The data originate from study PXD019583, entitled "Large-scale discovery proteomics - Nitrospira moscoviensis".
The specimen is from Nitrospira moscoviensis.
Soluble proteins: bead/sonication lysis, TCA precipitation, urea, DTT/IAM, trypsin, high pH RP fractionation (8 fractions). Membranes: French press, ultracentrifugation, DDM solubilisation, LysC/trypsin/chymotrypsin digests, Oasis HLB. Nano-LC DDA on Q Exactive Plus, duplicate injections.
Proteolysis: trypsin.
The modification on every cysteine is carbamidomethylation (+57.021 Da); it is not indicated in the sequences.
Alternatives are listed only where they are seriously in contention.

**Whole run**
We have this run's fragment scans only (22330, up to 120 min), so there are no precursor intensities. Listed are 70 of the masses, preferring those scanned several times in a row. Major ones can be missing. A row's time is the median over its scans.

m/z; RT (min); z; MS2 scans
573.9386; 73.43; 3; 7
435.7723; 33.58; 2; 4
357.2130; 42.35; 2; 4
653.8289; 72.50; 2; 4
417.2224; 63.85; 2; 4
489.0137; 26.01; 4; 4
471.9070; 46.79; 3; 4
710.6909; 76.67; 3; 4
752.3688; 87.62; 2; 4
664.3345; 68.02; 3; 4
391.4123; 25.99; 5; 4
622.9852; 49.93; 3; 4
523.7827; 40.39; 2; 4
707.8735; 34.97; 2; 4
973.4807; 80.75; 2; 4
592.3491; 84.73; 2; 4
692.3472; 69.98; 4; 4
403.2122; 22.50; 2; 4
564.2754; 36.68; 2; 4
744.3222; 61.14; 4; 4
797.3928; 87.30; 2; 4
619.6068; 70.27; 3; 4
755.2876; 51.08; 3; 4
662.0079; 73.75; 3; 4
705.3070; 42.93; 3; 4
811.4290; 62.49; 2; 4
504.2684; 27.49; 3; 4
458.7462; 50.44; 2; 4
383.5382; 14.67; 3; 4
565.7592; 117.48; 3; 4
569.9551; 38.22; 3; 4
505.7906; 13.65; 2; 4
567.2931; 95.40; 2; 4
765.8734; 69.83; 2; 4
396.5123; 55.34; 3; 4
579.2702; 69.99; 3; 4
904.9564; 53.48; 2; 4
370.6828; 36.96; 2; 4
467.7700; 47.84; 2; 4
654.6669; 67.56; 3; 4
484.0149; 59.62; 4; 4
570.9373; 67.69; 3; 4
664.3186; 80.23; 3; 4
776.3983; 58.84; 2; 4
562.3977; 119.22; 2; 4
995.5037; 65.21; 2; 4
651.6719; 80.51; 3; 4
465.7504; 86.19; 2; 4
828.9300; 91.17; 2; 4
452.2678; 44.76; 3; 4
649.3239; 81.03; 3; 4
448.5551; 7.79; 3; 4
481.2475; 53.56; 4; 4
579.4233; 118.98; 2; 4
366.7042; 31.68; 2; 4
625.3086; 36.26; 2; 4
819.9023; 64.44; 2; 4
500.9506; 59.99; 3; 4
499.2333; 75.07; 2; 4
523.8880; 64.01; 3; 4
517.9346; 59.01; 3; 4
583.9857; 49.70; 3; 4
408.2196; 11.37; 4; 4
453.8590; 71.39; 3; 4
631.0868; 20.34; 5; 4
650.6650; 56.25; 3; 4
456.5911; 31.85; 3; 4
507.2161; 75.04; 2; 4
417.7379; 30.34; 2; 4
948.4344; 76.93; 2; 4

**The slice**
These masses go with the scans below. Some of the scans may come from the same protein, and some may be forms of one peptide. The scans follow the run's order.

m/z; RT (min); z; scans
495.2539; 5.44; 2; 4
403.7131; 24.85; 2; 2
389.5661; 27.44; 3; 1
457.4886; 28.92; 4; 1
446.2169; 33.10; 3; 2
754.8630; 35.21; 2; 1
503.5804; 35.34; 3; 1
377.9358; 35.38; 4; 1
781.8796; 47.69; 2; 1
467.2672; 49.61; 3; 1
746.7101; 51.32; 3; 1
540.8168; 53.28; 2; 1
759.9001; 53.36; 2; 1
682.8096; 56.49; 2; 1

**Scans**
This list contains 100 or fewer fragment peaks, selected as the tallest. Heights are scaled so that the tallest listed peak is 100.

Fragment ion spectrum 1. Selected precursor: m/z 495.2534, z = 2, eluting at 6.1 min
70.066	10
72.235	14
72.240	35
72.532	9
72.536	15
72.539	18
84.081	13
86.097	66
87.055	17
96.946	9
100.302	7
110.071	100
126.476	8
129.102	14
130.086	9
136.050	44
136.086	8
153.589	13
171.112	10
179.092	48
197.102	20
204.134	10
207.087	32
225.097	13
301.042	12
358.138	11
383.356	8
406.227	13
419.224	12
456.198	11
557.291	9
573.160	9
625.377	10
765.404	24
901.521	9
Ion assignments: none
Ranking: no peptide assigned

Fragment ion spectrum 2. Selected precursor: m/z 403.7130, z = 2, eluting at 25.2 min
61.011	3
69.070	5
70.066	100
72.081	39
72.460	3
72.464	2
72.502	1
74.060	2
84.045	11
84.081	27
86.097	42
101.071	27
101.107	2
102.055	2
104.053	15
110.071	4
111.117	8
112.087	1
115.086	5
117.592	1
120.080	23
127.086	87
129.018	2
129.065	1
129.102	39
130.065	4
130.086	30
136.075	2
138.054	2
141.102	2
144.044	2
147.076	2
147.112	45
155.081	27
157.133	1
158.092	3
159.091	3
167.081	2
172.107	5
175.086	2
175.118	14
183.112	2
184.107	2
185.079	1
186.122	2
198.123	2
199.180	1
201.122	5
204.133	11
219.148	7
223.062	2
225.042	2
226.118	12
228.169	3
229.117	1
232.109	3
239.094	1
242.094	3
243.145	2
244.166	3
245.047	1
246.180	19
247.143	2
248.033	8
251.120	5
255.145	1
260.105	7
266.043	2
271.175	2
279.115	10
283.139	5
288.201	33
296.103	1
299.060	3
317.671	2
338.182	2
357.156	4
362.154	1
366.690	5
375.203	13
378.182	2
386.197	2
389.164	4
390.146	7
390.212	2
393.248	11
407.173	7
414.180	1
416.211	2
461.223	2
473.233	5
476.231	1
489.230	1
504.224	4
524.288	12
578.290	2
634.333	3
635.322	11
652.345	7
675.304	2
Ion assignments:
mz,ion
147.112,y1
246.180,y2
393.248,y3
524.288,y4
652.345,y5
375.203,y6 2+
155.081,b2
283.139,b3
414.180,b4
129.102,y1-H2O
130.086,y1-NH3
228.169,y2-H2O
635.322,y5-NH3
366.690,y6-NH3 2+
127.086,a2
255.145,a3
198.123,PQ-CO internal
219.148,FV-CO internal
226.118,PQ internal
232.109,QM-CO internal
247.143,FV internal
251.120,MF-CO internal
260.105,QM internal
279.115,MF internal
357.156,PQM internal
378.182,MFV internal
407.173,QMF internal
504.224,PQMF internal
70.066,immonium P
72.081,immonium V
84.045,immonium Q-NH3
84.081,immonium K-NH3
101.071,immonium Q
101.107,immonium K
104.053,immonium M
120.080,immonium F
Ranking:
1. GPQMFVK, probability 0.99
From: Uncharacterized protein (NITMOv2_0925, A0A0K2G915)

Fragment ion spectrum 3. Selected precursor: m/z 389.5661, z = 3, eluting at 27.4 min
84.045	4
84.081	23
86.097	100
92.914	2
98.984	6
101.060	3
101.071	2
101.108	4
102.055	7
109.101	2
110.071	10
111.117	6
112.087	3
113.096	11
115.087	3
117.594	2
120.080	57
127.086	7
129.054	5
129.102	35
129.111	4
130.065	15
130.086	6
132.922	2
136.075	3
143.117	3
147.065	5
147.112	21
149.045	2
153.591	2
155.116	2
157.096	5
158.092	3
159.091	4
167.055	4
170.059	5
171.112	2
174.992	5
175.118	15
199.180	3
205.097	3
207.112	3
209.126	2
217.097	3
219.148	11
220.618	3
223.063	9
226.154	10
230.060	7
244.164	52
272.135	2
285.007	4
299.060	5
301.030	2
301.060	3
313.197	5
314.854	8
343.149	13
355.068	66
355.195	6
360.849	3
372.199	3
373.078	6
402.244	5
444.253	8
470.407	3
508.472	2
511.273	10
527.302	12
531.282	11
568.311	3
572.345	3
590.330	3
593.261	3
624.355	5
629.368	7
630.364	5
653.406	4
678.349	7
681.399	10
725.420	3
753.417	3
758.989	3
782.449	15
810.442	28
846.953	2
Ion assignments:
mz,ion
147.112,y1
244.164,y2
527.302,y10 2+
171.112,b2
681.399,b7
129.102,y1-H2O
130.086,y1-NH3
226.154,y2-H2O
355.195,y3-H2O
143.117,a2
653.406,a7
313.197,GVR internal
84.045,immonium E-H2O
84.081,immonium K-NH3
86.097,immonium L/I
101.108,immonium K
102.055,immonium E
112.087,immonium R-NH3
Ranking:
1. LGVRPASIEPK, probability 0.99
From: Cysteine--tRNA ligase (cysS, A0A0K2GIP6)

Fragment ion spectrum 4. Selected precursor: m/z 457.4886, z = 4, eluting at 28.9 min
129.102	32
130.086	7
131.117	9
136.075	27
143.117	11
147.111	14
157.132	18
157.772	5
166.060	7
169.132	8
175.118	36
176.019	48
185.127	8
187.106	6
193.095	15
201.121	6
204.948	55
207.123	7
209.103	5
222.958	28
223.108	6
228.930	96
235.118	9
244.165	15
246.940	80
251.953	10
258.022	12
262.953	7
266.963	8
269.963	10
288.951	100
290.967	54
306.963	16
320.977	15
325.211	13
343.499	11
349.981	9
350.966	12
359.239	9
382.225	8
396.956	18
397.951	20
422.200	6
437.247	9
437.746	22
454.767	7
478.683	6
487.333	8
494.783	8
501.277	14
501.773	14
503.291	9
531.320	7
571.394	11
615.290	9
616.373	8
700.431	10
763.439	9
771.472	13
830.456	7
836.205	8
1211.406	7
Ion assignments:
mz,ion
175.118,y1
359.239,y3
571.394,y5
700.431,y6
771.472,y7
454.767,y8 2+
503.291,y9 2+
494.783,y9-NH3 2+
193.095,a2
136.075,immonium Y
Ranking:
1. GYHHAAGQPHAEVLALR, probability 0.90
From: Riboflavin biosynthesis protein RibD (ribD, A0A0K2GFG4)

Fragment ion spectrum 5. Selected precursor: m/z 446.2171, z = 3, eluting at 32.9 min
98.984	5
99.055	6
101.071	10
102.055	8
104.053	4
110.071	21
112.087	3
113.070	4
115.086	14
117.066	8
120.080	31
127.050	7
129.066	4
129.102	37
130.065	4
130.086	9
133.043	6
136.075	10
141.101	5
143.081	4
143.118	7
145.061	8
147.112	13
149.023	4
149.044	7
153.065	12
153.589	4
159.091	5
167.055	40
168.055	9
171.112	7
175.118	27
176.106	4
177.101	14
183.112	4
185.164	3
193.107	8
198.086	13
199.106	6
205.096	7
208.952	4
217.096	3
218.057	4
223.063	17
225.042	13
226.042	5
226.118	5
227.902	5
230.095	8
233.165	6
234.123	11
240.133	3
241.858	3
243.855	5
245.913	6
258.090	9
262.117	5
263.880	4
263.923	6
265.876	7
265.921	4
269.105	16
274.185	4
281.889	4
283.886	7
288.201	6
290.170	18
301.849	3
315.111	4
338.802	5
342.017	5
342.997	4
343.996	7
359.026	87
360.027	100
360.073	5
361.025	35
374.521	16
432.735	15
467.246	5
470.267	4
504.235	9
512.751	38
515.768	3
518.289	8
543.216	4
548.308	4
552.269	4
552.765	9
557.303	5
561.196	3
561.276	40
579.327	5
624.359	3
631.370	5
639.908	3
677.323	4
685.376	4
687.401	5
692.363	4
Ion assignments:
mz,ion
175.118,y1
579.327,y4
290.170,y4 2+
432.735,y7 2+
512.751,y8 2+
561.276,y9 2+
374.521,y9 3+
145.061,b2
504.235,y8-NH3 2+
552.269,y9-H2O 2+
552.765,y9-NH3 2+
127.050,b2-H2O
198.086,b3-H2O
117.066,a2
315.111,PCG internal
543.216,PCGLD internal
112.087,immonium R-NH3
120.080,immonium F
133.043,immonium C(cam)
Ranking:
1. GSAPCGLDTFRR, probability 0.99
From: Uncharacterized protein (NITMOv2_0519, A0A0K2G7Q4)

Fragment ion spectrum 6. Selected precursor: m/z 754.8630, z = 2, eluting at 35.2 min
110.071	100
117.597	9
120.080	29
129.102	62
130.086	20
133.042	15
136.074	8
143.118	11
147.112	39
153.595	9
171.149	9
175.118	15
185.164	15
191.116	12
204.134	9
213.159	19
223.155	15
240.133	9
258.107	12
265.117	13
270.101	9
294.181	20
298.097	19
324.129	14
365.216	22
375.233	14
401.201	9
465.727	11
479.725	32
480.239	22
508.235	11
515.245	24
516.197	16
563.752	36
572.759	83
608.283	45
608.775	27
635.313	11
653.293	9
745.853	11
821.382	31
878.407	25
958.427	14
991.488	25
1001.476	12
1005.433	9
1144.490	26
Ion assignments:
mz,ion
147.112,y1
294.181,y2
365.216,y3
480.239,y4
653.293,b5
821.382,b7
479.725,b8 2+
515.245,b9 2+
1144.490,b10
572.759,b10 2+
608.283,b11 2+
129.102,y1-H2O
130.086,y1-NH3
563.752,b10-H2O 2+
265.117,a2
745.853,precursor-H2O 2+
258.107,ADA internal
324.129,HAD internal
110.071,immonium H
120.080,immonium F
136.074,immonium Y
Ranking:
1. EYGRFPAHADAFK, probability 0.99
From: Uncharacterized protein (NITMOv2_0519, A0A0K2G7Q4)

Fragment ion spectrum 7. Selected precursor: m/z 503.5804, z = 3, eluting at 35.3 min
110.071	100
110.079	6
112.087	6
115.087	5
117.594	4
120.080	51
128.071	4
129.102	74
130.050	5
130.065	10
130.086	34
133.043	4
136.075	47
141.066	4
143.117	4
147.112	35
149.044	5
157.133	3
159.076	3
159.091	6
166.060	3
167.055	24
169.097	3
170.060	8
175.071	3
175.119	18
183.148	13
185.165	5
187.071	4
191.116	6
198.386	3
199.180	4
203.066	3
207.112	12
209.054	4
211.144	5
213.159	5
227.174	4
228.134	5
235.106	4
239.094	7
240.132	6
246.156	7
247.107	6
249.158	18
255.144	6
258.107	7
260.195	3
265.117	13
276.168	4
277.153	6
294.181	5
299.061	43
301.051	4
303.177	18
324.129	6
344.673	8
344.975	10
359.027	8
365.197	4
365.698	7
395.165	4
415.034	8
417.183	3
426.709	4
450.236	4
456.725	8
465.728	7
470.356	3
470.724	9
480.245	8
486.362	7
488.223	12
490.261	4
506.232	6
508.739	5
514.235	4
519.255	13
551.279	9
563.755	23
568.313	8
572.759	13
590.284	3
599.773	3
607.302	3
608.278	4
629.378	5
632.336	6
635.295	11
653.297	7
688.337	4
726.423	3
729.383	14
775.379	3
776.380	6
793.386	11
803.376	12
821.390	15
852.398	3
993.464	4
Same neutral mass as scan 6, at another charge and at about the same time. Shared peaks include scan 6's b5, b7, b10 2+, b11 2+, y1, y2 and y4.
Ion assignments:
mz,ion
147.112,y1
294.181,y2
480.245,y4
551.279,y5
688.337,y6
344.673,y6 2+
506.232,b4
653.297,b5
821.390,b7
572.759,b10 2+
608.278,b11 2+
129.102,y1-H2O
130.086,y1-NH3
276.168,y2-H2O
277.153,y2-NH3
488.223,b4-H2O
635.295,b5-H2O
803.376,b7-H2O
470.724,b8-H2O 2+
563.755,b10-H2O 2+
265.117,a2
159.076,AD-CO internal
169.097,PA internal
187.071,AD internal
258.107,ADA internal
324.129,HAD internal
395.165,AHAD internal
110.071,immonium H
112.087,immonium R-NH3
120.080,immonium F
136.075,immonium Y
Ranking:
1. EYGRFPAHADAFK, probability 0.99
From: Uncharacterized protein (NITMOv2_0519, A0A0K2G7Q4)

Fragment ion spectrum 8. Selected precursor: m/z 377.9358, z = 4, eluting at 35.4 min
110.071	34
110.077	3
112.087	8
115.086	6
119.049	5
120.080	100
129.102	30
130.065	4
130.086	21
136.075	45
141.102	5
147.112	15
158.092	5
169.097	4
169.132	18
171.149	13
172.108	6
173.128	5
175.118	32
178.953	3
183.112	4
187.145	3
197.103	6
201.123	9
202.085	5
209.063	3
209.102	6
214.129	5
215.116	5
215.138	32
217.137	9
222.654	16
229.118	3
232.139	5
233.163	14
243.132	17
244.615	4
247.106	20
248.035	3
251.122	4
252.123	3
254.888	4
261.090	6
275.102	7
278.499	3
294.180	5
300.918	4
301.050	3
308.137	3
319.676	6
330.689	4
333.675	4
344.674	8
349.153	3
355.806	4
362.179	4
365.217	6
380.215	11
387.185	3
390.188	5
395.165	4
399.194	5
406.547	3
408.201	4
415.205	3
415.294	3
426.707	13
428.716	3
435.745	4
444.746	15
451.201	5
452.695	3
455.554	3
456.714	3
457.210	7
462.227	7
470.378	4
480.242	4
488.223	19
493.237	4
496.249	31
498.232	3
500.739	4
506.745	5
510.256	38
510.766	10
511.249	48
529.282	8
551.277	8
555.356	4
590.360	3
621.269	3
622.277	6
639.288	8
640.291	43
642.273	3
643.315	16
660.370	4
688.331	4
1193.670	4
The same neutral mass as scan 6, at another charge and at about the same time. Recurring here: scan 6's y1, y2, y3 and y4.
Ion assignments:
mz,ion
147.112,y1
294.180,y2
365.217,y3
183.112,y3 2+
480.242,y4
551.277,y5
688.331,y6
344.674,y6 2+
428.716,y8 2+
129.102,y1-H2O
130.086,y1-NH3
462.227,y4-H2O
275.102,b2-H2O
488.223,b4-H2O
244.615,b4-H2O 2+
395.165,AHAD internal
110.071,immonium H
112.087,immonium R-NH3
120.080,immonium F
136.075,immonium Y
Ranking:
1. EYGRFPAHADAFK, probability 0.99
From: Uncharacterized protein (NITMOv2_0519, A0A0K2G7Q4)

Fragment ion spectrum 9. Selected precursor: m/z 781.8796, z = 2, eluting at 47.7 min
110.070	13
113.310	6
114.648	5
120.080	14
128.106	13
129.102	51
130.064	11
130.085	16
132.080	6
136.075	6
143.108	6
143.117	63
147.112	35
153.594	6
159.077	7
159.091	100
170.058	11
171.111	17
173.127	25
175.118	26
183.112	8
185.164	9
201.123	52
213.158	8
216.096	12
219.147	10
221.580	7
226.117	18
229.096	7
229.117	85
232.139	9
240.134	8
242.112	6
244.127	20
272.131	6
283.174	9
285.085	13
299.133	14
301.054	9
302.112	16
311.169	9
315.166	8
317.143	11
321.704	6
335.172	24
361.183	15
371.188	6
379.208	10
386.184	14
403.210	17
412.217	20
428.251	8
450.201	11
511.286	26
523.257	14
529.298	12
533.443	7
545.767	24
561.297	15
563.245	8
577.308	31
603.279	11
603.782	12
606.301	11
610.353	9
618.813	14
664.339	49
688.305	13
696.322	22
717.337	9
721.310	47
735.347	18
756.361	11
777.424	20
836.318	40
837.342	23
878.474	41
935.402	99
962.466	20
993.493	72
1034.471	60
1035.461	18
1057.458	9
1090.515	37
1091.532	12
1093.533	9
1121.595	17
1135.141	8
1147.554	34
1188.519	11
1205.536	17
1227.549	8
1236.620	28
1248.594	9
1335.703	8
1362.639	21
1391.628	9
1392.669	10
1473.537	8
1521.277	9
Ion assignments:
mz,ion
175.118,y1
403.210,y3
721.310,y6
935.402,y8
1034.471,y9
1147.554,y10
1248.594,y11
1362.639,y13
201.123,b2
315.166,b4
529.298,b6
386.184,y3-NH3
183.112,b2-H2O
240.134,b3-H2O
511.286,b6-H2O
610.353,b7-H2O
173.127,a2
216.096,TGG internal
317.143,TGGT internal
Ranking:
1. VTGGTLVVDCGTPMR, probability 0.90
From: Putative Adenosylcobinamide amidohydrolase (NITMOv2_1841, A0A0K2GBB9)
Looks chimeric with: VEVDKDTLSPTFGR/2 at m/z 782.40, with b2 229.117, y2 232.139, y3 379.208, y5 577.308, y6 664.339, y7 777.424, y8 878.474, y9 993.493, y10 1121.595, y11 1236.620

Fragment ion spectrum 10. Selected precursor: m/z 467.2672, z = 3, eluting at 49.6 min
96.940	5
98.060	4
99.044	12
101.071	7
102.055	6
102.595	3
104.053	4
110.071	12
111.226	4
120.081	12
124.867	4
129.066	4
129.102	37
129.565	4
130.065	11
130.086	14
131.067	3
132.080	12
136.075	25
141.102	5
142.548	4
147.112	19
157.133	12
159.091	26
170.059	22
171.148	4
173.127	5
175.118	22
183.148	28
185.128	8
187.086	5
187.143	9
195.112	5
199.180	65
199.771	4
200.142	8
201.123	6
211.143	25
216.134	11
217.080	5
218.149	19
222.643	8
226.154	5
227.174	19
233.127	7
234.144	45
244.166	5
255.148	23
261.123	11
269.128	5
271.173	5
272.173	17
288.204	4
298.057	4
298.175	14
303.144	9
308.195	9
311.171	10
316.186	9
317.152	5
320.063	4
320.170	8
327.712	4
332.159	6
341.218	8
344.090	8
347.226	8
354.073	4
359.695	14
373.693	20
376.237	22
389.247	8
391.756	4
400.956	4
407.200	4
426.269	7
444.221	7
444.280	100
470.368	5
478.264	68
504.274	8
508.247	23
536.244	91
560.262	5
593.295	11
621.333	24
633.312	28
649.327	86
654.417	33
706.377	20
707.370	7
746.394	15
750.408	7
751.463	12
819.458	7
Ion assignments:
mz,ion
147.112,y1
234.144,y2
347.226,y3
444.280,y4
222.643,y4 2+
654.417,y6
327.712,y6 2+
751.463,y7
376.237,y7 2+
320.170,b2
407.200,b3
536.244,b4
649.327,b5
373.693,b6 2+
129.102,y1-H2O
130.086,y1-NH3
216.134,y2-H2O
426.269,y4-H2O
303.144,b2-NH3
508.247,a4
621.333,a5
298.175,PLS internal
308.195,LPP internal
102.055,immonium E
136.075,immonium Y
Ranking:
1. YRSELPPIPLSK, probability 0.99
From: Uncharacterized protein (NITMOv2_0519, A0A0K2G7Q4)

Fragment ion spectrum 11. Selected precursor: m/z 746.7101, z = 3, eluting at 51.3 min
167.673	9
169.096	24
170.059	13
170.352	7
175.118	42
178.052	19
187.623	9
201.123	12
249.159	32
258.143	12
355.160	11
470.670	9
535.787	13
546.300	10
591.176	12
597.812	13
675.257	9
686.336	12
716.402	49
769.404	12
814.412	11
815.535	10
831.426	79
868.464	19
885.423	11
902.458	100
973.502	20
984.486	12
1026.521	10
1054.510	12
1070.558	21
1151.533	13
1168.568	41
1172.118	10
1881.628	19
Ion assignments:
mz,ion
175.118,y1
546.300,y5
716.402,y7
831.426,y8
902.458,y9
973.502,y10
1070.558,y11
535.787,y11 2+
769.404,b6
868.464,b7
1168.568,b10
814.412,y8-NH3
1151.533,b10-NH3
249.159,a2
169.096,PA internal
355.160,PAAN(+0.98) internal
Ranking:
1. YILNHQVDANPAAN(+0.98)GLQTAAR, probability 0.90
From: Putative Adenosylcobinamide amidohydrolase (NITMOv2_1841, A0A0K2GBB9)

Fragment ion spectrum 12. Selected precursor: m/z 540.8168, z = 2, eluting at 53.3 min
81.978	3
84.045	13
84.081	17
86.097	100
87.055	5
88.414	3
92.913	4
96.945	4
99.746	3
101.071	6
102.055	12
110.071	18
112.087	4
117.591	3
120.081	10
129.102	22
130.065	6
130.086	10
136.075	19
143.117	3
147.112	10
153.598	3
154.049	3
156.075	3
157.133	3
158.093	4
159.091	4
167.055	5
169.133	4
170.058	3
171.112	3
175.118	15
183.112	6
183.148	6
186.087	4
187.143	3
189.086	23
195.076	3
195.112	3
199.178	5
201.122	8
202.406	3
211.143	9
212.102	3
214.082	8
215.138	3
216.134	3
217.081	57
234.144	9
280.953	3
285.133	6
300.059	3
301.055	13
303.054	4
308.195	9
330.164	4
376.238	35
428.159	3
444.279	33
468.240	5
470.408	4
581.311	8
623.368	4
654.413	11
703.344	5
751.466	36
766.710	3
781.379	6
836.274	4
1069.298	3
Against scan 10, the neutral mass is about 319.16 Da lighter. Shared peaks include that scan's y1, y2, y4, y6, y7 and y7 2+. Shifted by that mass: that scan's b4 to 217.081 (b2 here), b5 to 330.164 (b3 here).
Ion assignments:
mz,ion
147.112,y1
234.144,y2
444.279,y4
654.413,y6
751.466,y7
376.238,y7 2+
217.081,b2
330.164,b3
129.102,y1-H2O
130.086,y1-NH3
216.134,y2-H2O
189.086,a2
183.112,LS-H2O internal
183.148,LP-CO internal
195.112,PP internal
201.122,LS internal
211.143,LP internal
308.195,LPP internal
84.045,immonium E-H2O
84.081,immonium K-NH3
86.097,immonium L/I
102.055,immonium E
Ranking:
1. SELPPIPLSK, probability 0.99
From: Uncharacterized protein (NITMOv2_0519, A0A0K2G7Q4)

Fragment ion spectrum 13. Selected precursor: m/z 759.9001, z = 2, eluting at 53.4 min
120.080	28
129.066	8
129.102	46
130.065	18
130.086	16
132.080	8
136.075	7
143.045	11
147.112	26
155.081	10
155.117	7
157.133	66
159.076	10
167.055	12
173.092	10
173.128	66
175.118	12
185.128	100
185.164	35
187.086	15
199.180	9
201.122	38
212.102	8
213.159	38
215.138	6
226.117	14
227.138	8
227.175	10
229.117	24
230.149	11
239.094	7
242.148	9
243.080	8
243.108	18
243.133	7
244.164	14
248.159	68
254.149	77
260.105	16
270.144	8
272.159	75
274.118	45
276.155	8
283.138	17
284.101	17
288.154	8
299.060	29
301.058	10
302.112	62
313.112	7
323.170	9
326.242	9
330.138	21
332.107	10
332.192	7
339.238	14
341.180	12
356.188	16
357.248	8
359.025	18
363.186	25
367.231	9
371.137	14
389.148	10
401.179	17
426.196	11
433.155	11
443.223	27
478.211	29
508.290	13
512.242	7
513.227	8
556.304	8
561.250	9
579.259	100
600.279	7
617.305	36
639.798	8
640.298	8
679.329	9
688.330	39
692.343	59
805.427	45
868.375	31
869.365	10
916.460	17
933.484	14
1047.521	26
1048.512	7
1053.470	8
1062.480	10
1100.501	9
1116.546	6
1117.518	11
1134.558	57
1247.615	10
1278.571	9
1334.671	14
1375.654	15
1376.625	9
Ion assignments:
mz,ion
147.112,y1
248.159,y2
363.186,y3
478.211,y4
579.259,y5
692.343,y6
805.427,y7
933.484,y8
1047.521,y9
1134.558,y10
1334.671,y12
185.128,b2
272.159,b3
129.102,y1-H2O
130.086,y1-NH3
230.149,y2-H2O
561.250,y5-H2O
916.460,y8-NH3
1116.546,y10-H2O
254.149,b3-H2O
367.231,b4-H2O
157.133,a2
244.164,a3
159.076,AS internal
173.128,SL-CO internal
199.180,LI-CO internal
201.122,SL internal
215.138,IT internal
227.175,LI internal
242.148,QL internal
243.108,NQ internal
270.144,SLS-H2O internal
288.154,SLS internal
330.138,SNQ internal
332.107,TDD internal
356.188,NQL internal
433.155,TDDT internal
443.223,LSNQ internal
Ranking:
1. LASLSNQLITDDTK, probability 0.99
From: HTH HARE-type domain-containing protein (NITMOv2_0042, A0A0K2G697)

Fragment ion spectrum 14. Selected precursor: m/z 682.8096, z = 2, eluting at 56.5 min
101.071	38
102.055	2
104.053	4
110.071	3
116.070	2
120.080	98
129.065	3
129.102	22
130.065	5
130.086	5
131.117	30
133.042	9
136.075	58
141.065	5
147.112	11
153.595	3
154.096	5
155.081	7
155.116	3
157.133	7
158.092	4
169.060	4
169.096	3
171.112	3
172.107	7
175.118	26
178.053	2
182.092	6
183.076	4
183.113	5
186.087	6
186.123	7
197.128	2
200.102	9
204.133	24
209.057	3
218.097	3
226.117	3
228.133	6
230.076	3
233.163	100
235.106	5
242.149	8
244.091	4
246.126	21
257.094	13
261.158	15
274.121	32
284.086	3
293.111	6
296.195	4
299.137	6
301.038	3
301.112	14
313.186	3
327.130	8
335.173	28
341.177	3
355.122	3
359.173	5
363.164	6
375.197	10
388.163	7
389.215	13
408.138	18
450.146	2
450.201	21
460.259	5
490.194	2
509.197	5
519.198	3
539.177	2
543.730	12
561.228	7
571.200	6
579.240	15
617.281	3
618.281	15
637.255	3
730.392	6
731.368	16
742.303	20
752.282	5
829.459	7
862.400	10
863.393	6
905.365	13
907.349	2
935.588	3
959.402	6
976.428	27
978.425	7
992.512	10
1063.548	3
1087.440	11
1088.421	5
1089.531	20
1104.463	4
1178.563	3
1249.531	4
Ion assignments:
mz,ion
147.112,y1
204.133,y2
335.173,y3
450.201,y4
579.240,y5
742.303,y6
905.365,y7
1104.463,y9
261.158,b2
389.215,b3
129.102,y1-H2O
130.086,y1-NH3
186.123,y2-H2O
561.228,y5-H2O
1087.440,y9-NH3
543.730,y9-H2O 2+
233.163,a2
172.107,QA-CO internal
200.102,QA internal
235.106,AY internal
242.149,IQ internal
293.111,YE internal
299.137,YY-CO internal
313.186,IQA internal
327.130,YY internal
363.164,QAY internal
408.138,YED internal
539.177,YEDM internal
571.200,YYED internal
101.071,immonium Q
102.055,immonium E
104.053,immonium M
120.080,immonium F
136.075,immonium Y
Ranking:
1. FIQAYYEDMGK, probability 0.99
From: Cysteine--tRNA ligase (cysS, A0A0K2GIP6)
Looks chimeric with: ICLNMINEAER/2 at m/z 681.83, with y1 175.118, b2 274.121, y3 375.197, y5 618.281, y6 731.368, y7 862.400, y9 1089.531

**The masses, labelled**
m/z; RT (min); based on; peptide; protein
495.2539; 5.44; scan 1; unknown; -
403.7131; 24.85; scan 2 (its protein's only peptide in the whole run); GPQMFVK; Uncharacterized protein (A0A0K2G915) (rests on one peptide)
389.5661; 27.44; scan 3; LGVRPASIEPK; cysS
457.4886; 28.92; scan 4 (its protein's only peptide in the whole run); GYHHAAGQPHAEVLALR; ribD (rests on one peptide)
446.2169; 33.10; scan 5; GSAPCGLDTFRR; Uncharacterized protein (A0A0K2G7Q4)
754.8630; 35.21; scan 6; EYGRFPAHADAFK; Uncharacterized protein (A0A0K2G7Q4)
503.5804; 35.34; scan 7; EYGRFPAHADAFK; Uncharacterized protein (A0A0K2G7Q4)
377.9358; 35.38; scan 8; EYGRFPAHADAFK; Uncharacterized protein (A0A0K2G7Q4)
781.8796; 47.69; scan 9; VTGGTLVVDCGTPMR; Putative Adenosylcobinamide amidohydrolase (A0A0K2GBB9)
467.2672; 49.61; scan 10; YRSELPPIPLSK; Uncharacterized protein (A0A0K2G7Q4)
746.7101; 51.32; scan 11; YILNHQVDANPAAN(+0.98)GLQTAAR; Putative Adenosylcobinamide amidohydrolase (A0A0K2GBB9)
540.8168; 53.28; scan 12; SELPPIPLSK; Uncharacterized protein (A0A0K2G7Q4)
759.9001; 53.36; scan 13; LASLSNQLITDDTK; HTH HARE-type domain-containing protein (A0A0K2G697)
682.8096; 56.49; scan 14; FIQAYYEDMGK; cysS

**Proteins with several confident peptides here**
- Scans 3 and 14: 2 peptides of Cysteine--tRNA ligase (cysS, A0A0K2GIP6). These scans cover residues 92-113 of its 491 residues.
- Scans 5, 6, 7, 8, 10 and 12: 4 peptides of Uncharacterized protein (NITMOv2_0519, A0A0K2G7Q4). These scans cover residues 42-53, 199-210 and 373-385 of its 438 residues.
- Scans 9 and 11: 2 peptides of Putative Adenosylcobinamide amidohydrolase (NITMOv2_1841, A0A0K2GBB9). These scans cover residues 15-29 and 45-65 of its 251 residues.